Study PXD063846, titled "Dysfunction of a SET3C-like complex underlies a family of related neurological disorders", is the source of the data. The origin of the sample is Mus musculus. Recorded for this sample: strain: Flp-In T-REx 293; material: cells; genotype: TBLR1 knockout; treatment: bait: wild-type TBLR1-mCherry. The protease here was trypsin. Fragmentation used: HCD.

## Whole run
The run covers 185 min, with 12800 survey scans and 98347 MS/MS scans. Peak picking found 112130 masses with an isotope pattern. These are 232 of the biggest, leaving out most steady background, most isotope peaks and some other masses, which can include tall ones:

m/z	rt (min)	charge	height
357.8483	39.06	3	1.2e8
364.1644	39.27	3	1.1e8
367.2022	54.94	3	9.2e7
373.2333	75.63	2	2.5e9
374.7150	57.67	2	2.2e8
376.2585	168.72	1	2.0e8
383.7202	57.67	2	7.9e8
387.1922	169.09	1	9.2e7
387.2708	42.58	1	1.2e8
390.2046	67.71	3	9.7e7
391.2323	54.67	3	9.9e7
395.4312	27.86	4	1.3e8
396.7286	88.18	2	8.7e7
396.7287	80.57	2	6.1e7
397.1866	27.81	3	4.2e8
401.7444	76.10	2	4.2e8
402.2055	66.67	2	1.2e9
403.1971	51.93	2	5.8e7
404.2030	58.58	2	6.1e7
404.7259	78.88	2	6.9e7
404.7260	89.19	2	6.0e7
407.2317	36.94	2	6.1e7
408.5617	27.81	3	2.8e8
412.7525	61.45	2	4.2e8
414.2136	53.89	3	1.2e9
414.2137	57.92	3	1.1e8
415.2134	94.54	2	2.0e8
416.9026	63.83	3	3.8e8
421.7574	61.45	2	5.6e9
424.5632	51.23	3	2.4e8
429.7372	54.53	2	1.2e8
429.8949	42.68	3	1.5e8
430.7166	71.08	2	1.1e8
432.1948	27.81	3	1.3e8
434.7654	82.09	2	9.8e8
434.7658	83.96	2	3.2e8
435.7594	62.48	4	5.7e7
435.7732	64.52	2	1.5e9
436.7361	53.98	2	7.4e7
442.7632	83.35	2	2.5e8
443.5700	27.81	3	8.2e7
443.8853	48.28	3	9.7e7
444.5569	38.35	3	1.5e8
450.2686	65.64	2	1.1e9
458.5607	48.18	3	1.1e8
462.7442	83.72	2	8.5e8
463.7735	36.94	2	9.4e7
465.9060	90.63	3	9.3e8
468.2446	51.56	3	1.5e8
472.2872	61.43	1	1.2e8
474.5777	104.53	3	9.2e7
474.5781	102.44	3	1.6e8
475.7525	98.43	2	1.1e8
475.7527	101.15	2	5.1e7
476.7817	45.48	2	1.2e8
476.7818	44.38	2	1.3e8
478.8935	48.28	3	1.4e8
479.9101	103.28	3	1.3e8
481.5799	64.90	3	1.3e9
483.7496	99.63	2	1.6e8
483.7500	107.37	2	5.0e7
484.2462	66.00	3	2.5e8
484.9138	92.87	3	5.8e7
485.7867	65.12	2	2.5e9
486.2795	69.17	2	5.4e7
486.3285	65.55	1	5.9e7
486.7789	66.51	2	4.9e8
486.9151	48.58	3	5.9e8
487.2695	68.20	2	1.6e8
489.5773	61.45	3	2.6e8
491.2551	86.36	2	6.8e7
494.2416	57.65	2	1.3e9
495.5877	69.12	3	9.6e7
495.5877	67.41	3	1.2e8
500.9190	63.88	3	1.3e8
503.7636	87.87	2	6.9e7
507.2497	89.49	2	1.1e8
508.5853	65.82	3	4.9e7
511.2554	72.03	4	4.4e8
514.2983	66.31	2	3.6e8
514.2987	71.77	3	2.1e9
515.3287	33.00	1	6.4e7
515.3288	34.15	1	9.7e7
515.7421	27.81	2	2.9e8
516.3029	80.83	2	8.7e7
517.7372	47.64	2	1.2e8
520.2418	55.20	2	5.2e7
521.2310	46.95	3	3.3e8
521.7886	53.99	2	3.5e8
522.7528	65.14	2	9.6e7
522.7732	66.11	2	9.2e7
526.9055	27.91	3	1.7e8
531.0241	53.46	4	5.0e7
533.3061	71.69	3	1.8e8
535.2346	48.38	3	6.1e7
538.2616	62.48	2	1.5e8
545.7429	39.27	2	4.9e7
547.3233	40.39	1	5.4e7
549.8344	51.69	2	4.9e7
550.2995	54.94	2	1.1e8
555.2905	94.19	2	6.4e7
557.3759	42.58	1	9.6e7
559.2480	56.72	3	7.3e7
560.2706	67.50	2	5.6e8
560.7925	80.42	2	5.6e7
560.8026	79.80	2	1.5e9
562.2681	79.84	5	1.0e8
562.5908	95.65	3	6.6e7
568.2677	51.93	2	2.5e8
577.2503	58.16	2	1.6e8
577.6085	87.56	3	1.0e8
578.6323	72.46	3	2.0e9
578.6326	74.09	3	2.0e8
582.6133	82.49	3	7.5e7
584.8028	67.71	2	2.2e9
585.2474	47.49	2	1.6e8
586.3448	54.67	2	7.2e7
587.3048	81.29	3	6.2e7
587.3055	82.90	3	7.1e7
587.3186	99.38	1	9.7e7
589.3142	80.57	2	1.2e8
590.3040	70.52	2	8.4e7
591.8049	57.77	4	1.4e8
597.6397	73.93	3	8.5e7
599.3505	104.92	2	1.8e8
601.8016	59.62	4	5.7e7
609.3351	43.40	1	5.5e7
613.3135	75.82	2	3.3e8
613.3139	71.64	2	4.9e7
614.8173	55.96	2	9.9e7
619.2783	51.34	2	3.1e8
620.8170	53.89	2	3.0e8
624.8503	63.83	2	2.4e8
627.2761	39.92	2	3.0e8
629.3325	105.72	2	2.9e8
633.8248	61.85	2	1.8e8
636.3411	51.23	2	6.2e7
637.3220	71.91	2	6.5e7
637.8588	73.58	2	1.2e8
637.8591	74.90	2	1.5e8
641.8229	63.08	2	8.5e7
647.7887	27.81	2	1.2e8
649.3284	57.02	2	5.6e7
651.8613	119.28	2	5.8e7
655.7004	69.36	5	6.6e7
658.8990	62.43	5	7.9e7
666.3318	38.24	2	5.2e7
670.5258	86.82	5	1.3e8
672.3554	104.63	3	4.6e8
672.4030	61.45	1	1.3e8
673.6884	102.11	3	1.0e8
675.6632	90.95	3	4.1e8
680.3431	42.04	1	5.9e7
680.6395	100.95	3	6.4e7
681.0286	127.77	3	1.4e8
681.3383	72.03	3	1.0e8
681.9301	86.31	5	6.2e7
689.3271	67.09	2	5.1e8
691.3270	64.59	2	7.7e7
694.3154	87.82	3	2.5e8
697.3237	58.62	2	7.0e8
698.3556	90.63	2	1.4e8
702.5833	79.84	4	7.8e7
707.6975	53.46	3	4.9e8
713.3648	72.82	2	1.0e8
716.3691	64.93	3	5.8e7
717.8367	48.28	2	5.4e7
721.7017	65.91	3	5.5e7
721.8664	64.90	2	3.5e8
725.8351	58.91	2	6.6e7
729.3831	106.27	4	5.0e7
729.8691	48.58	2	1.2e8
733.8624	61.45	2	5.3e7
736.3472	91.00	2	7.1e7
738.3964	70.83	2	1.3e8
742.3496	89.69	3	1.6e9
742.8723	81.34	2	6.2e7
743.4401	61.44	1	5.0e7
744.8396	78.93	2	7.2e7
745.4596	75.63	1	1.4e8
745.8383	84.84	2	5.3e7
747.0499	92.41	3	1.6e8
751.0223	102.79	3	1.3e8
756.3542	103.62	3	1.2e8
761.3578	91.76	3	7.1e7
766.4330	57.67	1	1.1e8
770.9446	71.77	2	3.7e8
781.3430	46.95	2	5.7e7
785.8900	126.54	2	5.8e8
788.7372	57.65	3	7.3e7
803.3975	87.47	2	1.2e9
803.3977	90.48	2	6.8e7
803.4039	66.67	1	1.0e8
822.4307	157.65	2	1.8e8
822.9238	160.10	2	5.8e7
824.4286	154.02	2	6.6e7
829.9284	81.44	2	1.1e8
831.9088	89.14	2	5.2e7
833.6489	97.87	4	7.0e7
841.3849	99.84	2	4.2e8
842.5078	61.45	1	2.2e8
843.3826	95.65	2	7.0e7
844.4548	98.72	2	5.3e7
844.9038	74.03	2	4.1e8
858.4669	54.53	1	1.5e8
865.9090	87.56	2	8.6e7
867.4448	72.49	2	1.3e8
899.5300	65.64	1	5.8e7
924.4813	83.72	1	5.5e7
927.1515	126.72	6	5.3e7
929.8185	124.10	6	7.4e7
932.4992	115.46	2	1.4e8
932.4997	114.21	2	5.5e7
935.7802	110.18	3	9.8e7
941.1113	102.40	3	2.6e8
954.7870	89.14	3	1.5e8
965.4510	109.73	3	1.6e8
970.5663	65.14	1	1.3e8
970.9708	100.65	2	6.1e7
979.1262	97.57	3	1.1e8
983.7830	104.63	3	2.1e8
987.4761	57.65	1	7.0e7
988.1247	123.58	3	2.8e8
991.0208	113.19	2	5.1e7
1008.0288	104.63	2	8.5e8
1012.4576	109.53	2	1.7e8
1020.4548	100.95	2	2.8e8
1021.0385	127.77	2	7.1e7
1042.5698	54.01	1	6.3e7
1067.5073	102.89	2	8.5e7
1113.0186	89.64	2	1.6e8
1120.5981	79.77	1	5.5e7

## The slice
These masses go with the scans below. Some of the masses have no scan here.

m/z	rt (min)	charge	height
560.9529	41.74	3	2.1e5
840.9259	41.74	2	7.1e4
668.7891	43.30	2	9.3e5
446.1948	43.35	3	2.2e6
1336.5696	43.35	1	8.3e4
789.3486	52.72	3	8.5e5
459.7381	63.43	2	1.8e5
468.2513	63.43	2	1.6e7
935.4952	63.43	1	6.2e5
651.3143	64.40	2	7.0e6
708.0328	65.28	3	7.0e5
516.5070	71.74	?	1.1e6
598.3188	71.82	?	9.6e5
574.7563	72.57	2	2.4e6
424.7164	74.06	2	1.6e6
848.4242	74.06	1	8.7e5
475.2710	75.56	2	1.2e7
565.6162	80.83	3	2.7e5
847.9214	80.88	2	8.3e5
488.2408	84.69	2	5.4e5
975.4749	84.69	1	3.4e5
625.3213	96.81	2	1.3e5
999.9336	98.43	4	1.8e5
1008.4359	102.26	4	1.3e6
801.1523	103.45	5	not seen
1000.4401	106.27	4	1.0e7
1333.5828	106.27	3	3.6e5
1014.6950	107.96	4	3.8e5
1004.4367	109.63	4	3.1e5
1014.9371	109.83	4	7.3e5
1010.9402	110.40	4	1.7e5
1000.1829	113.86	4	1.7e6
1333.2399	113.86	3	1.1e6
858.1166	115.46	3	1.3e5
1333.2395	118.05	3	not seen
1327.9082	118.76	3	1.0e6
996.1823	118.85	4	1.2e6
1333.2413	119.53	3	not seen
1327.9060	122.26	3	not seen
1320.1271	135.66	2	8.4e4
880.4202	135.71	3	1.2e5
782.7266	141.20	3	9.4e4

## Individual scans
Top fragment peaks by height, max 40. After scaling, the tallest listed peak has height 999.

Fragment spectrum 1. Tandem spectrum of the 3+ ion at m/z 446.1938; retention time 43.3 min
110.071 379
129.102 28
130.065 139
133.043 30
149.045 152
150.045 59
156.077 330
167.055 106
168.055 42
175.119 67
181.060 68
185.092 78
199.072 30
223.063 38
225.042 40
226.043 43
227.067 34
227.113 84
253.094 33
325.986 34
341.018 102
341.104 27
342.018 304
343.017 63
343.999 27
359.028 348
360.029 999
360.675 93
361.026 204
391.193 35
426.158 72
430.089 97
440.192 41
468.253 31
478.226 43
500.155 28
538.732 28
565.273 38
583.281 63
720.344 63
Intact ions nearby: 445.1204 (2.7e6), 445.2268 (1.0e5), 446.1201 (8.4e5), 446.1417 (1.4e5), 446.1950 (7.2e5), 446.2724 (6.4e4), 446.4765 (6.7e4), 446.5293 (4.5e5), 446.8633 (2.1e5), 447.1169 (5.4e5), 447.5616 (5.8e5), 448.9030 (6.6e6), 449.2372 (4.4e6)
What each peak is: y1 +H = 156.077, y2 +A = 227.113, y4 +LQ = 468.253, y5 +D = 583.281, y6 +H = 720.344, y6^2 = 360.675, y5-H2O = 565.273, y9-NH3^2 = 538.732, b2-NH3 = 227.067, b3-NH3 = 341.104, b4-H2O = 500.155, b7-H2O^2 = 426.158, prec-H2O^3 = 440.192, Imm-H = 110.071, Imm-C(cam) = 133.043
Proposed peptide: QDNC(+57.02)VHDLQAH
Probability correct: 99%
Next best: none

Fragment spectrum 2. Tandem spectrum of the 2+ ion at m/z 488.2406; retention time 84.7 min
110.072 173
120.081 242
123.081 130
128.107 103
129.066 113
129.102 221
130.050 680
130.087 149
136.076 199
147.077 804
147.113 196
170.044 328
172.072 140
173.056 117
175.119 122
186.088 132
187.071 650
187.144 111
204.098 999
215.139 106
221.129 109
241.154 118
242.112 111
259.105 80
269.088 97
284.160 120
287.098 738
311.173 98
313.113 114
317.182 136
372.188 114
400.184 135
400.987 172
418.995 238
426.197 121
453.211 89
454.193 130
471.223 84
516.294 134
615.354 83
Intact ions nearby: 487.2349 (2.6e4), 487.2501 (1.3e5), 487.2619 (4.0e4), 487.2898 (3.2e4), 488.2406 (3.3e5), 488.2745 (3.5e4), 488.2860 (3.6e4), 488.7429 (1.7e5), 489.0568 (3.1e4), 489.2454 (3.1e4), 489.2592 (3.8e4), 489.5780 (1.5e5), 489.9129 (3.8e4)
What each peak is: y1 +Q = 147.077, y2 +G = 204.098, y3 +L = 317.182, b2 +DG = 173.056, b3 +N = 287.098, b4 +L = 400.184, b5 +A = 471.223, y1-H2O = 129.066, y1-NH3 = 130.050, y2-H2O = 186.088, y2-NH3 = 187.071, b3-H2O = 269.088, b5-H2O = 453.211, b5-NH3 = 454.193, a3 = 259.105, a4 = 372.188, int. GN = 172.072, int. TL-CO = 187.144, int. TL = 215.139
Proposed peptide: DGNLASTLGQ
Probability correct: 99%
Next best: none

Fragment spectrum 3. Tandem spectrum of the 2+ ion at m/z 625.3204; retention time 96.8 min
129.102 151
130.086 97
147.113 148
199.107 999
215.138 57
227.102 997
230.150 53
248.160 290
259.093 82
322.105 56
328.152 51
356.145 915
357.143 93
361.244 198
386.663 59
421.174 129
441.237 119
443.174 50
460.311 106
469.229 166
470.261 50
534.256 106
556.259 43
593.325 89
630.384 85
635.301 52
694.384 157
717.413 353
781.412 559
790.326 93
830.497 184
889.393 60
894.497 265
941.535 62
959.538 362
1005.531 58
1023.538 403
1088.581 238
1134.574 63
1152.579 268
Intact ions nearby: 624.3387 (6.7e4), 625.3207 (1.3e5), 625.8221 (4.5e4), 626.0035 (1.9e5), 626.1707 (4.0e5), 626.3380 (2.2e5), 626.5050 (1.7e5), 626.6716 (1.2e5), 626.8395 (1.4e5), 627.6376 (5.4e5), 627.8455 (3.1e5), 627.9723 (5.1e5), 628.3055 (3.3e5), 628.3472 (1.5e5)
What each peak is: y1 +K = 147.113, y2 +T = 248.160, y3 +I = 361.244, y4 +V = 460.311, y9 = 1023.538, y10 +E = 1152.579, b2 +PE = 227.102, b7 = 790.326, b8 +V = 889.393, y1-H2O = 129.102, y1-NH3 = 130.086, y2-H2O = 230.150, y6-H2O = 630.384, y9-CH4SO = 959.538, y9-H2O = 1005.531, y10-CH4SO = 1088.581, y10-H2O = 1134.574, a2 = 199.107, prec-CH4SO^2 = 593.325, int. IT = 215.138
Proposed peptide: PEM(+15.99)DLSTVITK
Probability correct: 70%
Next best: none

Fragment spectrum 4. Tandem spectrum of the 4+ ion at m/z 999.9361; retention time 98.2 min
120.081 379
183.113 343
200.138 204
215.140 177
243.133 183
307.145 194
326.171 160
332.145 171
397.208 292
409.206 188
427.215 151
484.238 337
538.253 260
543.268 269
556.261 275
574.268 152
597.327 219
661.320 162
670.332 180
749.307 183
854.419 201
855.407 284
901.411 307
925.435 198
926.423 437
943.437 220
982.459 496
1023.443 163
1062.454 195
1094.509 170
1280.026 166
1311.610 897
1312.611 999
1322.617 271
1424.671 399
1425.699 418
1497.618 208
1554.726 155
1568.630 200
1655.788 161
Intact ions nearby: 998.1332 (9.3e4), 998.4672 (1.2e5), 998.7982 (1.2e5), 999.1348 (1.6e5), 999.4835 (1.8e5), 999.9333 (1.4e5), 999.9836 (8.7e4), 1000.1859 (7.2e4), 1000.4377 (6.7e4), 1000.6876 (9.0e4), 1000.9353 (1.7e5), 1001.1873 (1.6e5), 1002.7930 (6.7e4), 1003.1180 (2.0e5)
What each peak is: y2 +C(+57.02)K = 307.145, y4 +HV = 543.268, y8 = 1062.454, y12 = 1497.618, y12^2 = 749.307, y13 +A = 1568.630, y21^2 = 1280.026, b8 = 943.437, b10^2 +PA = 556.261, b12^2 +LD = 670.332, b8-H2O = 925.435, b8-NH3 = 926.423, b10-NH3 = 1094.509, b12-NH3 = 1322.617, b12-H2O^2 = 661.320, int. PALD = 397.208, Imm-F = 120.081
Proposed peptide: QQFPFHSAPALDVD(-18.01)W(+15.99)QSNNTFASC(+57.02)STDMC(+57.02)IHVC(+57.02)K
Probability correct: 30%
Next best: none

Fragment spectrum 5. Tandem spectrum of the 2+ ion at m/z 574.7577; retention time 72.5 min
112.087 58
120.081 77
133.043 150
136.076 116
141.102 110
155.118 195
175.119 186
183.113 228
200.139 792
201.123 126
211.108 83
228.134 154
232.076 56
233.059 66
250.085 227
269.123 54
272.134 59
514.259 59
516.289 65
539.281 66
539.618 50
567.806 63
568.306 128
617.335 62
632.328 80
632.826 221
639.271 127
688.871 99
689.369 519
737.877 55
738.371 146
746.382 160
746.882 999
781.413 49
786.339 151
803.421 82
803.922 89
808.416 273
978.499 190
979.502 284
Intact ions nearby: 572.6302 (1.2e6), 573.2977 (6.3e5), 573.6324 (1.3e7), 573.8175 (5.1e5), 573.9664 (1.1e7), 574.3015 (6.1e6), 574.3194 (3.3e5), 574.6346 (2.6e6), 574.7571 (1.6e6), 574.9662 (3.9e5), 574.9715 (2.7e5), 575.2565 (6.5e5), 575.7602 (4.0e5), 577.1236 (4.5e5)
What each peak is: y2 +C(+57.02)A = 250.085, b6 = 639.271, b7 +F = 786.339, y2-H2O = 232.076, Imm-F = 120.081, Imm-C(cam) = 133.043
Proposed peptide: GHESEVFIC(+57.02)A
Probability correct: 75%
Next best: none

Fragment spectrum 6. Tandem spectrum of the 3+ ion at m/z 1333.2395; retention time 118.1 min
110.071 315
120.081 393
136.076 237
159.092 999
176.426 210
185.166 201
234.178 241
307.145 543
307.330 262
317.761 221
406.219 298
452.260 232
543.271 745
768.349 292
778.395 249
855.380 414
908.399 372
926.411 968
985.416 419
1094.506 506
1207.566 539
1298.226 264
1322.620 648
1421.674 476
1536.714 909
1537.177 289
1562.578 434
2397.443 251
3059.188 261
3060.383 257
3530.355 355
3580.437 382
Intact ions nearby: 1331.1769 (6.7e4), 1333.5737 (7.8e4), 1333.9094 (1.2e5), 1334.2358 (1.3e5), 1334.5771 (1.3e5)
What each peak is: y2 +C(+57.02)K = 307.145, y3 +V = 406.219, y4 +H = 543.271, b6 = 768.349, b7 +S = 855.380, b8 +A = 926.411, b10 +PA = 1094.506, b12 +LD = 1322.620, b13 +V = 1421.674, b14 +D = 1536.714, b8-H2O = 908.399, Imm-H = 110.071, Imm-F = 120.081, Imm-W = 159.092
Proposed peptide: (-17.03)-QQFPFHSAPALDVDWQSNNTFASC(+57.02)STDM(+15.99)C(+57.02)IHVC(+57.02)K
Probability correct: 90%
Next best: none

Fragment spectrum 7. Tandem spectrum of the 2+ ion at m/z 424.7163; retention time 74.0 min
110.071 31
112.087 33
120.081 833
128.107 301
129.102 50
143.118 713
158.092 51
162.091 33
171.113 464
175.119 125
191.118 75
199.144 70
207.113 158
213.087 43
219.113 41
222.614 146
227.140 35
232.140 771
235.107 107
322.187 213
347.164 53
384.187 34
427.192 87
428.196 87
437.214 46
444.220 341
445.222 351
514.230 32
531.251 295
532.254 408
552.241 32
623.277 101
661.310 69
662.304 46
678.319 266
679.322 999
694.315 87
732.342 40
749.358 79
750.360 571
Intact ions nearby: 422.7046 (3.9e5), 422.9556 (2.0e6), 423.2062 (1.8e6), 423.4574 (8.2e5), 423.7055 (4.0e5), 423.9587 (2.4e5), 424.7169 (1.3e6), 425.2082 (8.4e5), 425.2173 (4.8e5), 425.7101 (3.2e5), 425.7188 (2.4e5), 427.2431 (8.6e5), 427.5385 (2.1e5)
What each peak is: y1 +R = 175.119, y2 +G = 232.140, y3 +D = 347.164, y4 +P = 444.220, y4^2 = 222.614, y5 +S = 531.251, y6 +F = 678.319, y7 +A = 749.358, b2 +VA = 171.113, y1-NH3 = 158.092, y4-NH3 = 427.192, y5-NH3 = 514.230, a2 = 143.118, int. AF-CO = 191.118, int. FS-CO = 207.113, int. PD = 213.087, int. AF = 219.113, int. FS = 235.107, Imm-R-NH3 = 112.087, Imm-F = 120.081
Proposed peptide: VAFSPDGR
Probability correct: 99%
Next best: none

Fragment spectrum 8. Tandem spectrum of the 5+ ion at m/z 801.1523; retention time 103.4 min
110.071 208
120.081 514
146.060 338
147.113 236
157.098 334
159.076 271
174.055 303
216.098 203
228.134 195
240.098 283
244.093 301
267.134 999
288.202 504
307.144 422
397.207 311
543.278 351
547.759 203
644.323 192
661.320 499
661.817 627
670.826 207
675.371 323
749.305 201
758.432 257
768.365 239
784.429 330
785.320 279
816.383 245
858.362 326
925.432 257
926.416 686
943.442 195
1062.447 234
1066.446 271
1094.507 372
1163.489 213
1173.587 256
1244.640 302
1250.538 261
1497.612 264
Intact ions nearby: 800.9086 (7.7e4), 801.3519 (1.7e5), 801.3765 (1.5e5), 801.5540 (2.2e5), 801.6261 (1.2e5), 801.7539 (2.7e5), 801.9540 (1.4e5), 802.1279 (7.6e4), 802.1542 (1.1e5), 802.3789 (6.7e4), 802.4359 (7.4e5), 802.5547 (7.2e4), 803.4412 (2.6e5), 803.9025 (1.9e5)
What each peak is: y1 +K = 147.113, y2 +C(+57.02) = 307.144, y4 +HV = 543.278, y6 +C(+57.02)I = 816.383, y8 +DM = 1062.447, y9 +T = 1163.489, y10 +S = 1250.538, y12 +SC(+57.02) = 1497.612, y12^2 = 749.305, y14^2 +FA = 858.362, y18^2 = 1066.446, b8 = 943.442, b2-NH3 = 240.098, b8-H2O = 925.432, b8-NH3 = 926.416, b10-NH3 = 1094.507, b10-NH3^2 = 547.759, b12-H2O^2 = 661.320, b12-NH3^2 = 661.817, b14-H2O^2 = 768.365, int. SA = 159.076, int. QS = 216.098, int. PALD = 397.207, Imm-H = 110.071, Imm-F = 120.081
Proposed peptide: QQFPFHSAPALDVDWQSNNTFASC(+57.02)STDMC(+57.02)IHVC(+57.02)K via the M+3 peak
Probability correct: 40%
Next best: QQFPFHSAPALDVDWQ(+0.98)SNNTFASC(+57.02)STDMC(+57.02)IHVC(+57.02)K via the M+2 peak (prob. 20%); QQFPFHSAPALDVDWQSNN(+0.98)TFASC(+57.02)STDMC(+57.02)IHVC(+57.02)K via the M+2 peak (prob. 10%); QQFPFHSAPALDVDWQSN(+0.98)NTFASC(+57.02)STDMC(+57.02)IHVC(+57.02)K via the M+2 peak (prob. 10%)
Either deamidation, or the instrument picked a heavier isotope.

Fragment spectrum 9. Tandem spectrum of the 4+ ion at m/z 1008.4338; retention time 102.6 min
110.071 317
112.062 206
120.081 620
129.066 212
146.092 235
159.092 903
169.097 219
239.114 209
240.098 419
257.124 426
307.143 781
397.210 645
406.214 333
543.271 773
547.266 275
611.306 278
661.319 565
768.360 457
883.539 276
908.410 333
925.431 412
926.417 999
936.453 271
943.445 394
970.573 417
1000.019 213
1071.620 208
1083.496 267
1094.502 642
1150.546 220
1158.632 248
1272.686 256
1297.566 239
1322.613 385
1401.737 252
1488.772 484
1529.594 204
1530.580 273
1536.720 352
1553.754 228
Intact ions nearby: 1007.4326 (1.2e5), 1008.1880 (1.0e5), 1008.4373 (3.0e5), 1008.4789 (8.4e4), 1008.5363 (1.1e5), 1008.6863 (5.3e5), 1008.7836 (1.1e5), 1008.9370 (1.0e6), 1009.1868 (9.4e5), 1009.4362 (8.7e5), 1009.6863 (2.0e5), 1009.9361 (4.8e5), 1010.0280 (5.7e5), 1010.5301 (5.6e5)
What each peak is: y2 +C(+57.02)K = 307.143, y3 +V = 406.214, y4 +H = 543.271, y12 = 1529.594, b2 +QQ = 257.124, b8 = 943.445, b14 = 1553.754, b2-H2O = 239.114, b2-NH3 = 240.098, b6-NH3 = 768.360, b8-H2O = 925.431, b8-NH3 = 926.417, b10-NH3 = 1094.502, b10-H2O^2 = 547.266, b12-NH3 = 1322.613, b12-H2O^2 = 661.319, b14-NH3 = 1536.720, b19-NH3^2 = 1083.496, int. AP = 169.097, int. PALD = 397.210, int. PALDVD = 611.306, Imm-H = 110.071, Imm-F = 120.081, Imm-W = 159.092
Proposed peptide: QQFPFHSAPALDVDWQSNNTFASC(+57.02)STDM(+31.99)C(+57.02)IHVC(+57.02)K
Probability correct: 35%
Next best: none

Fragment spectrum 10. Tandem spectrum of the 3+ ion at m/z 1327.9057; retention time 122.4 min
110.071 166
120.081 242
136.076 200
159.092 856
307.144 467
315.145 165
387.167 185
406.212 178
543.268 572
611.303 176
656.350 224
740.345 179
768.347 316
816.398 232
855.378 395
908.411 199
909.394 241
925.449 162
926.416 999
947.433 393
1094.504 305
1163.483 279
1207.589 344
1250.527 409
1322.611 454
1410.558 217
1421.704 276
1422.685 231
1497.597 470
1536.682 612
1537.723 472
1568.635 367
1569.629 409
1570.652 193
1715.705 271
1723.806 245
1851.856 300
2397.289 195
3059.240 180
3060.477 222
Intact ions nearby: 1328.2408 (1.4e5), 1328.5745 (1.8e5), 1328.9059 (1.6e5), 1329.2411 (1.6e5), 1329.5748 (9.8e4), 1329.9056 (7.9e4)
Against scan 6, this peptide measures about 16.00 Da lighter. Shared peaks include scan 6's b7, b8, b10, b12, b13, y2, y3 and y4.
What each peak is: y2 +C(+57.02)K = 307.144, y3 +V = 406.212, y4 +H = 543.268, y5 +I = 656.350, y6 +C(+57.02) = 816.398, y7 +M = 947.433, y9 +TD = 1163.483, y10 +S = 1250.527, y11 +C(+57.02) = 1410.558, y12 +S = 1497.597, y13 +A = 1568.635, y14 +F = 1715.705, b3 +(-17.03)-QQF = 387.167, b6 +PFH = 768.347, b7 +S = 855.378, b8 +A = 926.416, b10 +PA = 1094.504, b11 +L = 1207.589, b12 +D = 1322.611, b13 +V = 1421.704, b8-H2O = 908.411, b8-NH3 = 909.394, int. WQ = 315.145, int. PALDVD = 611.303, Imm-H = 110.071, Imm-F = 120.081, Imm-W = 159.092, y13 iso1 = 1569.629
Proposed peptide: (-17.03)-QQFPFHSAPALDVDWQSNNTFASC(+57.02)STDMC(+57.02)IHVC(+57.02)K
Probability correct: 99%
Next best: none

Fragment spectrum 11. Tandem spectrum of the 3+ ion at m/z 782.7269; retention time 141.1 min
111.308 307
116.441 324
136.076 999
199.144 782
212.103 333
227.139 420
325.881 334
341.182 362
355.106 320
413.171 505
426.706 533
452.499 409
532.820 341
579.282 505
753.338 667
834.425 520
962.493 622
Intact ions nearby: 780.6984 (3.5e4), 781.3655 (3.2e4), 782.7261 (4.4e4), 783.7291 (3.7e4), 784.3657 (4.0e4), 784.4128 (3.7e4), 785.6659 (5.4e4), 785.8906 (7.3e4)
What each peak is: y5 = 579.282, y8 +AAI = 834.425, y9 +Q = 962.493, b2 +(+26.02)-SI = 227.139, b3 +N = 341.182, b7 = 753.338, a2 = 199.144, int. NP = 212.103, Imm-Y = 136.076
Proposed peptide: (+26.02)-SINPDEAVAYGAAVQAAILM(+15.99)GDK
Probability correct: 40%
Next best: none

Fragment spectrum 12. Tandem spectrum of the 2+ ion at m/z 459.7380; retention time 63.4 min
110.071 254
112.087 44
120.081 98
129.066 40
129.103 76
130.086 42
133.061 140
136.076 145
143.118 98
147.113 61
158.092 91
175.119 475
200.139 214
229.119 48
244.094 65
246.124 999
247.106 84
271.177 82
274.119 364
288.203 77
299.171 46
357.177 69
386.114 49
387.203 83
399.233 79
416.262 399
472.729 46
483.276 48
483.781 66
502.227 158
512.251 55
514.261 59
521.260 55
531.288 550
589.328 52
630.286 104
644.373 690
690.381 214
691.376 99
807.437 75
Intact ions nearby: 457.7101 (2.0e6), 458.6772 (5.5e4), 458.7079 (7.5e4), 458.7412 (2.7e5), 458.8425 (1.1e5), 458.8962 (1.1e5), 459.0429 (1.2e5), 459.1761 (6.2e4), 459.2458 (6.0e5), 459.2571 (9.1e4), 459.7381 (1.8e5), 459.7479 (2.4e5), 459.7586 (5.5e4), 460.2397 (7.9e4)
What each peak is: y1 +R = 175.119, y2 +I = 288.203, y3 +Q = 416.262, y4 +D = 531.288, y5 +L = 644.373, y6 +Y = 807.437, y1-NH3 = 158.092, y2-NH3 = 271.177, y3-NH3 = 399.233, y4-NH3 = 514.261, a2 = 247.106, int. LD = 229.119, int. DQ = 244.094, int. LDQ = 357.177, Imm-R-NH3 = 112.087, Imm-Y = 136.076
Proposed peptide: (-17.03)-QYLDQIR
Probability correct: 99%
Next best: none

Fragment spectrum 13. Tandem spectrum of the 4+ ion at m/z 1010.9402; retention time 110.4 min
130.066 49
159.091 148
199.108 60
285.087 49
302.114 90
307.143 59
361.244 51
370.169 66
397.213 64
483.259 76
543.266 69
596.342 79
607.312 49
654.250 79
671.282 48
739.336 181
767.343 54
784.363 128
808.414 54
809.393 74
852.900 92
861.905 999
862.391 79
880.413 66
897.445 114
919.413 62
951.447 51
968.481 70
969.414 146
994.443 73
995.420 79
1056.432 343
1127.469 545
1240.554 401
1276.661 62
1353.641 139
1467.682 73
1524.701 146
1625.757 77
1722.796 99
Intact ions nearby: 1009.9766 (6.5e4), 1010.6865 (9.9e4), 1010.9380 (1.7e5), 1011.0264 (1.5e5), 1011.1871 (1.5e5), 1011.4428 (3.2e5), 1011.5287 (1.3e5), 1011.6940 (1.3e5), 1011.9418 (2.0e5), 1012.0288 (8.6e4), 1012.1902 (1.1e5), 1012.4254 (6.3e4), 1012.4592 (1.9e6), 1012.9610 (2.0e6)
What each peak is: y2 +C(+57.02)K = 307.143, y4 +HV = 543.266, b7-H2O = 880.413, b8-H2O = 951.447, Imm-W = 159.091
Proposed peptide: (+26.02)-QQFPFHSAPALDVDWQSNNTFASC(+57.02)STDM(+15.99)C(+57.02)IHVC(+57.02)K
Probability correct: 30%
Next best: none

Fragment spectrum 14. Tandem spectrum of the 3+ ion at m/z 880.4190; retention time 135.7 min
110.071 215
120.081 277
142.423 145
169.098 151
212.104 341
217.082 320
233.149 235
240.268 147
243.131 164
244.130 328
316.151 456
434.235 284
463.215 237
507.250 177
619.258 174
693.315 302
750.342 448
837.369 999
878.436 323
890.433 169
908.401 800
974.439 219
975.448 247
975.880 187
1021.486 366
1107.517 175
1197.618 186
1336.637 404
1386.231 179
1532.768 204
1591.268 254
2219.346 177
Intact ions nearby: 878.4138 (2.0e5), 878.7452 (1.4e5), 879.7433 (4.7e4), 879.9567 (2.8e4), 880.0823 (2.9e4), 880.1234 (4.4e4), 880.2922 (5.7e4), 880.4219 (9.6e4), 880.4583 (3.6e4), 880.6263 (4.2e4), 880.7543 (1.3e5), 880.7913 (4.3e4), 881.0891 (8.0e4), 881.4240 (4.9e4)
What each peak is: y4 = 434.235, y7 +SGD = 693.315, y8 +G = 750.342, y9 +S = 837.369, y10 +A = 908.401, y11 +L = 1021.486, y14 +SDL = 1336.637, y16 +PV = 1532.768, b2 +SE = 217.082, b3 +V = 316.151, b4 +F = 463.215, b8-H2O = 975.448, int. NP = 212.104, Imm-F = 120.081
Proposed peptide: SEVFIC(+57.02)AWNPVSDLLASGSGDSTAR
Probability correct: 90%
Next best: none

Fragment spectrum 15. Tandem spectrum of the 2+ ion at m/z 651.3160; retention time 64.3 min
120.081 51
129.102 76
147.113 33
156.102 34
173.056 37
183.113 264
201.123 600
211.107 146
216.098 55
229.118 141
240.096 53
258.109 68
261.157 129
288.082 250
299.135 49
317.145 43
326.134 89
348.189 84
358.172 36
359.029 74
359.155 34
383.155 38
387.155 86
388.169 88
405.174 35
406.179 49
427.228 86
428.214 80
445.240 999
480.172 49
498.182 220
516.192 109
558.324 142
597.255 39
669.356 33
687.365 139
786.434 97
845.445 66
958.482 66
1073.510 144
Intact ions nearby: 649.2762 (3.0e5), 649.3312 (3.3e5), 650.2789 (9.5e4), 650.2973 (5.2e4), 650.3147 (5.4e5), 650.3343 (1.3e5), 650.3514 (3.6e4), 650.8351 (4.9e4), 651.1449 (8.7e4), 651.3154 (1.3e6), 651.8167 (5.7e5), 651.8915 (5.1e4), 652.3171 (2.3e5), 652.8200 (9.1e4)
What each peak is: y1 +K = 147.113, y2 +N = 261.157, y3 +S = 348.189, y4 +P = 445.240, y5 +I = 558.324, y6 +E = 687.365, y7 +V = 786.434, y9 +GD = 958.482, y10 +D = 1073.510, b2 +EV = 229.118, b5 +DGD = 516.192, y1-H2O = 129.102, y4-H2O = 427.228, y4-NH3 = 428.214, y6-H2O = 669.356, b2-H2O = 211.107, b3-H2O = 326.134, b4-H2O = 383.155, b5-H2O = 498.182, b6-H2O = 597.255, a2 = 201.123, int. DG = 173.056, int. DGD = 288.082, int. PSN = 299.135
Proposed peptide: EVDGDVEIPSNK
Probability correct: 99%
Next best: none

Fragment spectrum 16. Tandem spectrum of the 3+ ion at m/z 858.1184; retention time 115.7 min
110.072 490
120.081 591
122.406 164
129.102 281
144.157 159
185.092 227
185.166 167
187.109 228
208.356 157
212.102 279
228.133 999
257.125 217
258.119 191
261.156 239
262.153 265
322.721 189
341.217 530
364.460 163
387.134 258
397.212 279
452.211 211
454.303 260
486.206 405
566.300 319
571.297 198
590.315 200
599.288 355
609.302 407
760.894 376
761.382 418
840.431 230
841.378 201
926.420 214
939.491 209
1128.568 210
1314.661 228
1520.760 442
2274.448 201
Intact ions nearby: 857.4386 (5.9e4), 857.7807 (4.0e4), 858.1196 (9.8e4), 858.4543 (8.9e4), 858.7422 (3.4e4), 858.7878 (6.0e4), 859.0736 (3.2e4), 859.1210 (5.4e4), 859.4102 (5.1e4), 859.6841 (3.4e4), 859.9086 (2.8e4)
What each peak is: y2 +NK = 261.156, y5 +ESL = 590.315, y14 = 1520.760, y14^2 = 760.894, b2 +VQ = 228.133, b3 +I = 341.217, b4 +L = 454.303, b7 +PEC(+57.02) = 840.431, b8 +V = 939.491, y1-H2O = 129.102, int. PEC(+57.02) = 387.134, int. PEC(+57.02)V = 486.206, int. PEC(+57.02)VL = 599.288
Proposed peptide: VQILPEC(+57.02)VLPSTM(+15.99)SAVQLESLNK
Probability correct: 90%
Next best: none

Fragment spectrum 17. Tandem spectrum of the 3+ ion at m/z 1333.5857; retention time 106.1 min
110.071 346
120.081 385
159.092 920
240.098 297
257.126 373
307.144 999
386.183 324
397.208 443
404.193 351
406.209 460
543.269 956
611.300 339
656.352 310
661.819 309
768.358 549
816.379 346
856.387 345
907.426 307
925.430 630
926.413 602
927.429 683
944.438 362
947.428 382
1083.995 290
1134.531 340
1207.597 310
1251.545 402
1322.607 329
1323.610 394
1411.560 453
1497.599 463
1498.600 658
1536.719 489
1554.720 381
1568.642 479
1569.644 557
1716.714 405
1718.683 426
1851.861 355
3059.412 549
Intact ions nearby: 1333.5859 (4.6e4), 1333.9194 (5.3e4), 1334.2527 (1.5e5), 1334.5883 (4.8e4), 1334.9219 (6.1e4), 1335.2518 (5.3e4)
Compared with scan 10, this peptide measures about 17.04 Da heavier. The peaks in common include that scan's y2, y3, y4, y5, y7, y12 and y13.
What each peak is: y2 +C(+57.02)K = 307.144, y3 +V = 406.209, y4 +H = 543.269, y5 +I = 656.352, y6 +C(+57.02) = 816.379, y7 +M = 947.428, y12 = 1497.599, y13 +A = 1568.642, b2 +QQ = 257.126, b3 +F = 404.193, b2-NH3 = 240.098, b3-H2O = 386.183, b6-NH3 = 768.358, b8-H2O = 925.430, b8-NH3 = 926.413, b11-NH3 = 1207.597, b12-NH3 = 1322.607, b12-NH3^2 = 661.819, b14-NH3 = 1536.719, int. PALD = 397.208, int. PALDVD = 611.300, Imm-H = 110.071, Imm-F = 120.081, Imm-W = 159.092, b12-NH3 iso1 = 1323.610, y12 iso1 = 1498.600, y13 iso1 = 1569.644
Proposed peptide: QQFPFHSAPALDVDWQSNNTFASC(+57.02)STDMC(+57.02)IHVC(+57.02)K
Probability correct: 90%
Next best: none

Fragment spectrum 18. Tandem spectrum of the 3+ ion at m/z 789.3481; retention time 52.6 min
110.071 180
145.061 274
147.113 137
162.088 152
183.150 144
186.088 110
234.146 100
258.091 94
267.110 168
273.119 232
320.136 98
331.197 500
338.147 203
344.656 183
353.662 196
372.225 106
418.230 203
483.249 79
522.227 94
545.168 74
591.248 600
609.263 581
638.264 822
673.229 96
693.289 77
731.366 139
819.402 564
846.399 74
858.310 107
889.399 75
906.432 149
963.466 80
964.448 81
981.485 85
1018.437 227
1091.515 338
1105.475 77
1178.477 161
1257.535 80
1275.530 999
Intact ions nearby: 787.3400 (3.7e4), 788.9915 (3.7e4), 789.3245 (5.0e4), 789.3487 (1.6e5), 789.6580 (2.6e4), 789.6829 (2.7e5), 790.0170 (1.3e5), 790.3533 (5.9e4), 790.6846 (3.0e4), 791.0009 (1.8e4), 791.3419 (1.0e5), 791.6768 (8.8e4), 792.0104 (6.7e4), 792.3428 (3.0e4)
What each peak is: y1 +K = 147.113, y2 +S = 234.146, y3 +P = 331.197, y4 +S = 418.230, y7 +QNA = 731.366, y8 +D = 846.399, y10 +GD = 1018.437, y11 +C(+57.02) = 1178.477, y12 +P = 1275.530, y12^2 = 638.264, b2 +HE = 267.110, b3 +A = 338.147, b5 +PS = 522.227, b6 +S = 609.263, b7^2 +P = 353.662, b8 +L = 819.402, b9 +S = 906.432, b10 +G = 963.466, b11 +Q = 1091.515, y12-H2O = 1257.535, y13-H2O^2 = 693.289, b3-H2O = 320.136, b6-H2O = 591.248, b7-H2O^2 = 344.656, int. SG = 145.061, int. GQ = 186.088, int. PC(+57.02) = 258.091, int. SGQ = 273.119, int. PC(+57.02)GDD = 545.168, int. PC(+57.02)GDDQ = 673.229, Imm-H = 110.071
Proposed peptide: HEAPSSPLSGQPC(+57.02)GDDQNASPSK
Probability correct: 50%
Next best: HEAPSSPISGQPC(+57.02)GDDQNASPSK (prob. 50%)
The I/L forms fit the peaks equally well.

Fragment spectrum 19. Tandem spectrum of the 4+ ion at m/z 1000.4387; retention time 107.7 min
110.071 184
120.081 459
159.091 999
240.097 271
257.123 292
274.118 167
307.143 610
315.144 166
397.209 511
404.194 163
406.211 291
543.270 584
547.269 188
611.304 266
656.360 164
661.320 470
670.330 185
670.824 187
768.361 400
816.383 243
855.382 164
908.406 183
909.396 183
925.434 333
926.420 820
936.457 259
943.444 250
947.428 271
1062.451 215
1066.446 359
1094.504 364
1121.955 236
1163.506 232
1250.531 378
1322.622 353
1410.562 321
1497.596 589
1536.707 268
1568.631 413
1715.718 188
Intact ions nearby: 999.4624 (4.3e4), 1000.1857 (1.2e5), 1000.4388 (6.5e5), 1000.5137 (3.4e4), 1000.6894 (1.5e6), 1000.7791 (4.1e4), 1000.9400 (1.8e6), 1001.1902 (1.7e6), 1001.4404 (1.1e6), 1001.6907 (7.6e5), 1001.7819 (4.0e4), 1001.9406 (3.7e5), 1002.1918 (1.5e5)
The same neutral mass as scan 17, in a different charge state, but 2 min later. Shared peaks include scan 17's y2, y3, y4, y5, y6, y7, y12 and y13.
What each peak is: y2 +C(+57.02)K = 307.143, y3 +V = 406.211, y4 +H = 543.270, y5 +I = 656.360, y6 +C(+57.02) = 816.383, y7 +M = 947.428, y8 +D = 1062.451, y9 +T = 1163.506, y10 +S = 1250.531, y11 +C(+57.02) = 1410.562, y12 +S = 1497.596, y13 +A = 1568.631, y14 +F = 1715.718, y18^2 = 1066.446, b2 +QQ = 257.123, b3 +F = 404.194, b8 = 943.444, b12^2 = 670.330, y19-NH3^2 = 1121.955, b2-NH3 = 240.097, b7-NH3 = 855.382, b8-H2O = 925.434, b8-NH3 = 926.420, b10-NH3 = 1094.504, b10-H2O^2 = 547.269, b12-NH3 = 1322.622, b12-H2O^2 = 661.320, b14-NH3 = 1536.707, int. WQ = 315.144, int. PALD = 397.209, int. PALDVD = 611.304, Imm-H = 110.071, Imm-F = 120.081, Imm-W = 159.091
Proposed peptide: QQFPFHSAPALDVDWQSNNTFASC(+57.02)STDMC(+57.02)IHVC(+57.02)K
Probability correct: 99%
Next best: none

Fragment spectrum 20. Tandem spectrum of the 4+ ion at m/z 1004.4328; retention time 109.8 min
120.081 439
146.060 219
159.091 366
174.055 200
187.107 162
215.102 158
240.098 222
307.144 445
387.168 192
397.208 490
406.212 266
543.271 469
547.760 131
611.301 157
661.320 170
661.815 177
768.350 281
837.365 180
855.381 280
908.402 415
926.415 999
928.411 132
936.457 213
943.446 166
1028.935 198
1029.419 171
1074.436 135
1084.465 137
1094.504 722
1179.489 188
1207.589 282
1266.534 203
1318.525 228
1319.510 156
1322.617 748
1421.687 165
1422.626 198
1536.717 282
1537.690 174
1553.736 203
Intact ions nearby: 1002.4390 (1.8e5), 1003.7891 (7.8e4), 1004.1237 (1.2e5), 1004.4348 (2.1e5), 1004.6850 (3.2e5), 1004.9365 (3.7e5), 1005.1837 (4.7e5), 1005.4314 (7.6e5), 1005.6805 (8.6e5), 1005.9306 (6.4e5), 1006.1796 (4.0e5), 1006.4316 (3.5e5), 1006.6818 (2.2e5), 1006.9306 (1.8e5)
Against scan 17, the neutral mass is about 15.97 Da heavier. Recurring here: that scan's y2, y3 and y4.
What each peak is: y2 +C(+57.02)K = 307.144, y3 +V = 406.212, y4 +H = 543.271, y9 = 1179.489, y10 +S = 1266.534, y18^2 = 1074.436, b8 = 943.446, b14 = 1553.736, b2-NH3 = 240.098, b3-NH3 = 387.168, b6-NH3 = 768.350, b7-NH3 = 855.381, b8-NH3 = 926.415, b10-NH3 = 1094.504, b10-NH3^2 = 547.760, b11-NH3 = 1207.589, b12-NH3 = 1322.617, b12-H2O^2 = 661.320, b12-NH3^2 = 661.815, b13-NH3 = 1421.687, b14-NH3 = 1536.717, int. DV-CO = 187.107, int. DV = 215.102, int. PALD = 397.208, int. PALDVD = 611.301, Imm-F = 120.081, Imm-W = 159.091
Proposed peptide: QQFPFHSAPALDVDWQSNNTFASC(+57.02)STDM(+15.99)C(+57.02)IHVC(+57.02)K
Probability correct: 60%
Next best: none

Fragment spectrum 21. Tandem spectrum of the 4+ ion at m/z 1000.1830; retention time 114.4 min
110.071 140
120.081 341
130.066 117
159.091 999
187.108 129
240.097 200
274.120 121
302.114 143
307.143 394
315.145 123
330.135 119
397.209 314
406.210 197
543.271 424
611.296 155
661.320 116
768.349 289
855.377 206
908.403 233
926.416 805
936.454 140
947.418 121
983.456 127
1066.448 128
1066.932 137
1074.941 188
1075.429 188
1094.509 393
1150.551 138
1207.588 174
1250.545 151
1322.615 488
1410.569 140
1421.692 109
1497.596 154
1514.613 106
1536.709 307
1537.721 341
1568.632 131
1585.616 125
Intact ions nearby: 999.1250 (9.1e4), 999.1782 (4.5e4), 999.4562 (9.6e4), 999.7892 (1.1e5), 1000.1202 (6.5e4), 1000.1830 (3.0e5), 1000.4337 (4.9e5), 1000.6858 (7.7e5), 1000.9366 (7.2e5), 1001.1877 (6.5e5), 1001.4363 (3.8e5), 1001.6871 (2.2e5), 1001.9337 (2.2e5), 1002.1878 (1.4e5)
The same neutral mass as scan 6, in a different charge state, but 4 min earlier. A modification may sit on another residue here, which would move the fragments between the two sites. Recurring here: scan 6's b8, b10, b12, b13, b14, y2, y3 and y4.
What each peak is: y2 +C(+57.02)K = 307.143, y3 +V = 406.210, y4 +H = 543.271, y7 +MC(+57.02)I = 947.418, y10 +STD = 1250.545, y11 +C(+57.02) = 1410.569, y12 +S = 1497.596, y13 +A = 1568.632, y18^2 = 1066.448, b2 +(-17.03)-QQ = 240.097, b6 = 768.349, b7 +S = 855.377, b8 +A = 926.416, b10 +PA = 1094.509, b11 +L = 1207.588, b12 +D = 1322.615, b13 +V = 1421.692, b14 +D = 1536.709, b8-H2O = 908.403, int. C(+57.02)I = 274.120, int. PALD = 397.209, Imm-H = 110.071, Imm-F = 120.081, Imm-W = 159.091, b14 iso1 = 1537.721
Proposed peptide: (-17.03)-QQFPFHSAPALDVDW(+15.99)QSNNTFASC(+57.02)STDMC(+57.02)IHVC(+57.02)K
Probability correct: 99%
Next best: none

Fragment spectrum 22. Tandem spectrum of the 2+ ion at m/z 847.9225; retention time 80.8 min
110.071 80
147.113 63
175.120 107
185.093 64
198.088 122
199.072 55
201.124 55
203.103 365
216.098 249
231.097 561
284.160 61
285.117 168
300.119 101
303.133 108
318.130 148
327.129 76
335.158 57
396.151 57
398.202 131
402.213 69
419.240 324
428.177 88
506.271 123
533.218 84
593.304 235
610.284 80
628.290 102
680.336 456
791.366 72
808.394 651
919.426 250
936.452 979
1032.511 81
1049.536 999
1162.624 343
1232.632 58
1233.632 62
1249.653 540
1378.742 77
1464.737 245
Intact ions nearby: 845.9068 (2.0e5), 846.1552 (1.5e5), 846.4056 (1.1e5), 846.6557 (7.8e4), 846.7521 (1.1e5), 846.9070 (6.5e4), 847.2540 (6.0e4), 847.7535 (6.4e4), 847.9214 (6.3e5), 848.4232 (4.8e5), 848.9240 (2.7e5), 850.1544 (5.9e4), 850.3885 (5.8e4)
What each peak is: y1 +R = 175.120, y3 +PF = 419.240, y4 +S = 506.271, y5 +S = 593.304, y6 +S = 680.336, y7 +Q = 808.394, y8 +Q = 936.452, y9 +L = 1049.536, y10 +L = 1162.624, y11 +S = 1249.653, y13 +SQ = 1464.737, b2 +TE = 231.097, b3 +S = 318.130, b5 +QS = 533.218, y3-NH3 = 402.213, y7-NH3 = 791.366, y8-NH3 = 919.426, y9-NH3 = 1032.511, y11-NH3 = 1232.632, b3-H2O = 300.119, b4-H2O = 428.177, b6-H2O = 628.290, a2 = 203.103, int. SP = 185.093, int. SQ-H2O = 198.088, int. SL = 201.124, int. SQ = 216.098, y11-NH3 iso1 = 1233.632
Proposed peptide: TESQSLLQQSSSPFR
Probability correct: 99%
Next best: none

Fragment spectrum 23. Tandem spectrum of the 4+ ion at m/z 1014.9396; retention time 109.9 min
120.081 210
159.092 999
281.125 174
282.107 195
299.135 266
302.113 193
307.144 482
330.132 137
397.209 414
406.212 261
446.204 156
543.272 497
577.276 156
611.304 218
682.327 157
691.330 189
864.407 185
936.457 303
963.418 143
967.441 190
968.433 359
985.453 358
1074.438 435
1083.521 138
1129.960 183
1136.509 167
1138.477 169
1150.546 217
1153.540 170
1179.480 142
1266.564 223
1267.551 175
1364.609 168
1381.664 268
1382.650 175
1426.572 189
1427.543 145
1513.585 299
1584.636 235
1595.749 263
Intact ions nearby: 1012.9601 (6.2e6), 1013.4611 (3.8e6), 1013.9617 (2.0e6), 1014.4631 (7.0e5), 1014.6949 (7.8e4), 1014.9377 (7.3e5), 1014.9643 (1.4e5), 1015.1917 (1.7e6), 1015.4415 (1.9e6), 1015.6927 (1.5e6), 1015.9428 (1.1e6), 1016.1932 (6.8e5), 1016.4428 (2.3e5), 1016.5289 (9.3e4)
What each peak is: y2 +C(+57.02)K = 307.144, y3 +V = 406.212, y4 +H = 543.272, y7 +M(+15.99)C(+57.02)I = 963.418, y9 +TD = 1179.480, y11 +C(+57.02)S = 1426.572, y12 +S = 1513.585, y13 +A = 1584.636, y18^2 = 1074.438, y19^2 +Q = 1138.477, b2 +(+42.01)-QQ = 299.135, b3 +F = 446.204, b8 = 985.453, b10 +PA = 1153.540, b10^2 = 577.276, b12 +LD = 1381.664, b12^2 = 691.330, b14 +VD = 1595.749, y19-NH3^2 = 1129.960, b2-H2O = 281.125, b2-NH3 = 282.107, b8-H2O = 967.441, b8-NH3 = 968.433, b10-NH3 = 1136.509, b12-NH3 = 1364.609, b12-H2O^2 = 682.327, int. DW = 302.113, int. DVD = 330.132, int. PALD = 397.209, int. PALDVD = 611.304, Imm-F = 120.081, Imm-W = 159.092
Proposed peptide: (+42.01)-QQFPFHSAPALDVDWQSNNTFASC(+57.02)STDM(+15.99)C(+57.02)IHVC(+57.02)K
Probability correct: 35%
Next best: none

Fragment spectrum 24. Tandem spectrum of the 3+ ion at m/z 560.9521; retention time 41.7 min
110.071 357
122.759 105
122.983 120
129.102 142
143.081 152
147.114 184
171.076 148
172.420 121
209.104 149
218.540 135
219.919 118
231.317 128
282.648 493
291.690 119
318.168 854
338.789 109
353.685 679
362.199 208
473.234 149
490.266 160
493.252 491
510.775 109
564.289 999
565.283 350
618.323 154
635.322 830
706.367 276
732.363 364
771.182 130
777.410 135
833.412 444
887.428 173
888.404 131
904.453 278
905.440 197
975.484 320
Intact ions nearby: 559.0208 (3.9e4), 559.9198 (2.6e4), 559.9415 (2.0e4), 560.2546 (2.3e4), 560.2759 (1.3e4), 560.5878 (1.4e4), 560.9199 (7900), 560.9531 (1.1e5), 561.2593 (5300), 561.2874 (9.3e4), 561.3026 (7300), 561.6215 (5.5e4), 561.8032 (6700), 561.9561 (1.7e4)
What each peak is: y1 +K = 147.114, y4 +GSA = 362.199, y5 +Q = 490.266, y6 +Q = 618.323, y7 +N = 732.363, y8 +T = 833.412, y9 +A = 904.453, y10 +A = 975.484, b2 +HA = 209.104, b6 = 493.252, b7 +A = 564.289, b7^2 = 282.648, b8 +A = 635.322, b8^2 = 318.168, b9 +A = 706.367, b9^2 = 353.685, b10 +A = 777.410, y1-H2O = 129.102, y5-NH3 = 473.234, y9-NH3 = 887.428, int. AA = 143.081, Imm-H = 110.071
Proposed peptide: HAAAAAAAAAATNQQGSAK
Probability correct: 99%
Next best: none

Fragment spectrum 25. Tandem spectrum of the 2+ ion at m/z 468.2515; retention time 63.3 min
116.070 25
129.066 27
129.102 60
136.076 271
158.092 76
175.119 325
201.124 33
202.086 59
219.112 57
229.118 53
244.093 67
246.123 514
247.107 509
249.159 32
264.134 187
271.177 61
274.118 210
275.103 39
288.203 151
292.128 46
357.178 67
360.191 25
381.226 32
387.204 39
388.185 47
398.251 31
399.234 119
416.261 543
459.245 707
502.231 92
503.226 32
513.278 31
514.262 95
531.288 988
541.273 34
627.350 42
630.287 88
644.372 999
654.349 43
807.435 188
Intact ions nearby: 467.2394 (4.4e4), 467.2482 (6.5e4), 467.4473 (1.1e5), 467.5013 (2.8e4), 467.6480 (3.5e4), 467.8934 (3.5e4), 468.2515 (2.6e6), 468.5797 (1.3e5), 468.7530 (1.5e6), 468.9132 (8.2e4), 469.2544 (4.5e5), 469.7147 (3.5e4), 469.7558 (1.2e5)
Relative to scan 12, this peptide measures about 17.03 Da heavier. Shared peaks include that scan's y1, y2, y3, y4, y5 and y6.
What each peak is: y1 +R = 175.119, y2 +I = 288.203, y3 +Q = 416.261, y4 +D = 531.288, y5 +L = 644.372, y6 +Y = 807.435, b2 +QY = 292.128, y1-NH3 = 158.092, y2-NH3 = 271.177, y3-H2O = 398.251, y3-NH3 = 399.234, y4-H2O = 513.278, y4-NH3 = 514.262, y5-NH3 = 627.350, b2-H2O = 274.118, b2-NH3 = 275.103, b3-H2O = 387.204, b3-NH3 = 388.185, b4-H2O = 502.231, b5-H2O = 630.287, a2 = 264.134, prec-H2O^2 = 459.245, int. LD-CO = 201.124, int. LD = 229.118, int. DQ = 244.093, int. LDQ = 357.178, Imm-Y = 136.076
Proposed peptide: QYLDQIR
Probability correct: 99%
Next best: none

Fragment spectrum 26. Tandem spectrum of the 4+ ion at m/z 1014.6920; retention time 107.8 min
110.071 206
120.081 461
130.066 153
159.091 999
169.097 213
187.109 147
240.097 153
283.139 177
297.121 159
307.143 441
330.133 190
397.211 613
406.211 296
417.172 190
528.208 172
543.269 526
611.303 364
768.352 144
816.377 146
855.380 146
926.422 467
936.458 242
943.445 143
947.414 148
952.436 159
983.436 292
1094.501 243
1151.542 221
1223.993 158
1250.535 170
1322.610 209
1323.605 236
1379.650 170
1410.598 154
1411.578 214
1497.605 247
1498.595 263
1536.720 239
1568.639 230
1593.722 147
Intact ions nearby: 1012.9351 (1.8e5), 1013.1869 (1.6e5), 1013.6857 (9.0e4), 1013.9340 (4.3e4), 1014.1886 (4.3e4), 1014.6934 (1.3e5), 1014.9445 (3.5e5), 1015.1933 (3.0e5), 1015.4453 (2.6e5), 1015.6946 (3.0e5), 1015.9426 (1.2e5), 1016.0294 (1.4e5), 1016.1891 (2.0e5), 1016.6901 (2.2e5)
What each peak is: no assignments
Proposed peptide: unknown

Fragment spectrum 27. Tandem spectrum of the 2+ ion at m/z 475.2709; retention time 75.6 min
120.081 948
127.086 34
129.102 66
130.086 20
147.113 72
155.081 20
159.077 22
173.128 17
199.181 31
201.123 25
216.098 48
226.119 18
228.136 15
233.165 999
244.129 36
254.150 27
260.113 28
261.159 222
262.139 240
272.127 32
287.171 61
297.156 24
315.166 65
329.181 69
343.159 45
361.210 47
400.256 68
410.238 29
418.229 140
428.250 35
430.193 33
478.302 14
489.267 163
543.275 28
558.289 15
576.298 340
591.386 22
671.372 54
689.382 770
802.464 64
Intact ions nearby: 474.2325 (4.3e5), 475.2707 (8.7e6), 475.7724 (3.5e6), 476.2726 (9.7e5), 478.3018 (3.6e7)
What each peak is: y1 +K = 147.113, y2 +D = 262.139, y3 +V = 361.210, y4 +G = 418.229, y5 +A = 489.267, y6 +S = 576.298, y7 +L = 689.382, y8 +I = 802.464, b2 +FI = 261.159, y1-H2O = 129.102, y1-NH3 = 130.086, y2-H2O = 244.129, y6-H2O = 558.289, y7-H2O = 671.372, a2 = 233.165, int. SA = 159.077, int. LS-CO = 173.128, int. LS = 201.123, int. SAG = 216.098, int. AGV = 228.136, int. SAGV = 315.166, int. LSAG = 329.181, int. AGVD = 343.159, Imm-F = 120.081
Proposed peptide: FILSAGVDK
Probability correct: 99%
Next best: none

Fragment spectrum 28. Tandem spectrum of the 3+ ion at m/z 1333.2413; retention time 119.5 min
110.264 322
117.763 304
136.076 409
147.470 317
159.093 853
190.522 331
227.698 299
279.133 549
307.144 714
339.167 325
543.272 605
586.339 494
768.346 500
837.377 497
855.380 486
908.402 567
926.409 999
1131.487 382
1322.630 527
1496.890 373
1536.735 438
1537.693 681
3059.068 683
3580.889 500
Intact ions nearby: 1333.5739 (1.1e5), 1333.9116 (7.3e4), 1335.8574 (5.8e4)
What each peak is: y2 +C(+57.02)K = 307.144, y4 +HV = 543.272, b6 = 768.346, b7 +S = 855.380, b8 +A = 926.409, b12 = 1322.630, b7-H2O = 837.377, b8-H2O = 908.402, Imm-W = 159.093
Proposed peptide: Q(-17.03)QFPFHSAPALDVDWQSNNTFASC(+57.02)STDM(+15.99)C(+57.02)IHVC(+57.02)K
Probability correct: 20%
Next best: QQ(-17.03)FPFHSAPALDVDWQSNNTFASC(+57.02)STDM(+15.99)C(+57.02)IHVC(+57.02)K (prob. 20%)
The fragments leave the site open.

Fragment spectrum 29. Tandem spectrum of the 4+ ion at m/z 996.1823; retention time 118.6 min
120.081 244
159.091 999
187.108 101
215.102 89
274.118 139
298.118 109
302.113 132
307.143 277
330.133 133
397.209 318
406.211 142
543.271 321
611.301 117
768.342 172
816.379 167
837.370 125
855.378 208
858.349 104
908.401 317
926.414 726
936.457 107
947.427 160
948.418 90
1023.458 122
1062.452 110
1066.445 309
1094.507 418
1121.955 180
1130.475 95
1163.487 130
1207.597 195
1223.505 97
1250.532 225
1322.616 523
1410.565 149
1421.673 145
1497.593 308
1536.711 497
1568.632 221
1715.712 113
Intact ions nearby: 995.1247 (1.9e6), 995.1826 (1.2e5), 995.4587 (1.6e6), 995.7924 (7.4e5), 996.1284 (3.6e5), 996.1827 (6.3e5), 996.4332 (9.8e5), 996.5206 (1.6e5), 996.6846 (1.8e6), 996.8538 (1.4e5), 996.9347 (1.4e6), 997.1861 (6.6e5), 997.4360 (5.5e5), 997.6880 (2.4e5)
Same neutral mass as scan 10, in a different charge state, but 4 min earlier. Shared peaks include scan 10's y6, y7, y9, y10, y11, y12, y13 and y14.
What each peak is: y2 +C(+57.02)K = 307.143, y3 +V = 406.211, y4 +H = 543.271, y6 +C(+57.02)I = 816.379, y7 +M = 947.427, y8 +D = 1062.452, y9 +T = 1163.487, y10 +S = 1250.532, y11 +C(+57.02) = 1410.565, y12 +S = 1497.593, y13 +A = 1568.632, y14 +F = 1715.712, y14^2 = 858.349, y18^2 = 1066.445, y19^2 +Q = 1130.475, y20^2 +W = 1223.505, b6 = 768.342, b7 +S = 855.378, b8 +A = 926.414, b9 +P = 1023.458, b10 +A = 1094.507, b11 +L = 1207.597, b12 +D = 1322.616, b13 +V = 1421.673, b14 +D = 1536.711, y19-NH3^2 = 1121.955, b7-H2O = 837.370, b8-H2O = 908.401, int. DV-CO = 187.108, int. DV = 215.102, int. DW-CO = 274.118, int. DW = 302.113, int. PALD = 397.209, int. PALDVD = 611.301, Imm-F = 120.081, Imm-W = 159.091
Proposed peptide: (-17.03)-QQFPFHSAPALDVDWQSNNTFASC(+57.02)STDMC(+57.02)IHVC(+57.02)K
Probability correct: 99%
Next best: none

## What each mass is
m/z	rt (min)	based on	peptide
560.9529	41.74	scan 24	HAAAAAAAAAATNQQGSAK
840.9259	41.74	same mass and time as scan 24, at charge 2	HAAAAAAAAAATNQQGSAK
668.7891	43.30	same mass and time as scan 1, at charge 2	QDNC(+57.02)VHDLQAH
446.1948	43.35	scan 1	QDNC(+57.02)VHDLQAH
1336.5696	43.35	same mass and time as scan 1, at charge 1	QDNC(+57.02)VHDLQAH
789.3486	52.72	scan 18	HEAPSSPLSGQPC(+57.02)GDDQNASPSK (I or L uncertain)
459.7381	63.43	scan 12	(-17.03)-QYLDQIR
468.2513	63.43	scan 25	QYLDQIR
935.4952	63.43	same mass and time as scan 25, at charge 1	QYLDQIR
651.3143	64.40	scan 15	EVDGDVEIPSNK
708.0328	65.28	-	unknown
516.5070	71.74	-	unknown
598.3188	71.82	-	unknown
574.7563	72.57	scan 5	GHESEVFIC(+57.02)A (uncertain)
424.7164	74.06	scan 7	VAFSPDGR
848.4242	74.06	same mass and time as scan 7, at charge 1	VAFSPDGR
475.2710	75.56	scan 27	FILSAGVDK
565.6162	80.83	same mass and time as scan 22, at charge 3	TESQSLLQQSSSPFR
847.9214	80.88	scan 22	TESQSLLQQSSSPFR
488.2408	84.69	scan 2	DGNLASTLGQ
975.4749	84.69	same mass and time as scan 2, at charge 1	DGNLASTLGQ
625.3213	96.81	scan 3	PEM(+15.99)DLSTVITK (uncertain)
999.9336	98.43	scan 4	QQFPFHSAPALDVD(-18.01)W(+15.99)QSNNTFASC(+57.02)STDMC(+57.02)IHVC(+57.02)K (only a guess)
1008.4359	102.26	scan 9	QQFPFHSAPALDVDWQSNNTFASC(+57.02)STDM(+31.99)C(+57.02)IHVC(+57.02)K (only a guess)
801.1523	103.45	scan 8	QQFPFHSAPALDVDWQSNNTFASC(+57.02)STDMC(+57.02)IHVC(+57.02)K via the M+3 peak (uncertain)
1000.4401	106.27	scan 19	QQFPFHSAPALDVDWQSNNTFASC(+57.02)STDMC(+57.02)IHVC(+57.02)K
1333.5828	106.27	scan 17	QQFPFHSAPALDVDWQSNNTFASC(+57.02)STDMC(+57.02)IHVC(+57.02)K
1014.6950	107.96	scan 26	unknown
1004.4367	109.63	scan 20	QQFPFHSAPALDVDWQSNNTFASC(+57.02)STDM(+15.99)C(+57.02)IHVC(+57.02)K (uncertain)
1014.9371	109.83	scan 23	(+42.01)-QQFPFHSAPALDVDWQSNNTFASC(+57.02)STDM(+15.99)C(+57.02)IHVC(+57.02)K (only a guess)
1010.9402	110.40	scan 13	(+26.02)-QQFPFHSAPALDVDWQSNNTFASC(+57.02)STDM(+15.99)C(+57.02)IHVC(+57.02)K (only a guess)
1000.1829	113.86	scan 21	(-17.03)-QQFPFHSAPALDVDW(+15.99)QSNNTFASC(+57.02)STDMC(+57.02)IHVC(+57.02)K
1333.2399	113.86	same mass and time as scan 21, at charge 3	(-17.03)-QQFPFHSAPALDVDW(+15.99)QSNNTFASC(+57.02)STDMC(+57.02)IHVC(+57.02)K
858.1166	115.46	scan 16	VQILPEC(+57.02)VLPSTM(+15.99)SAVQLESLNK
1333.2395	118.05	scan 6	(-17.03)-QQFPFHSAPALDVDWQSNNTFASC(+57.02)STDM(+15.99)C(+57.02)IHVC(+57.02)K
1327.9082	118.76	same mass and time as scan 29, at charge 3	(-17.03)-QQFPFHSAPALDVDWQSNNTFASC(+57.02)STDMC(+57.02)IHVC(+57.02)K
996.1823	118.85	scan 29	(-17.03)-QQFPFHSAPALDVDWQSNNTFASC(+57.02)STDMC(+57.02)IHVC(+57.02)K
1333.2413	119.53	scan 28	Q(-17.03)QFPFHSAPALDVDWQSNNTFASC(+57.02)STDM(+15.99)C(+57.02)IHVC(+57.02)K (only a guess)
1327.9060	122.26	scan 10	(-17.03)-QQFPFHSAPALDVDWQSNNTFASC(+57.02)STDMC(+57.02)IHVC(+57.02)K
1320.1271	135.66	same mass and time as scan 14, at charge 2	SEVFIC(+57.02)AWNPVSDLLASGSGDSTAR
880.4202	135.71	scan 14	SEVFIC(+57.02)AWNPVSDLLASGSGDSTAR
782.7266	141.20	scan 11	(+26.02)-SINPDEAVAYGAAVQAAILM(+15.99)GDK (only a guess)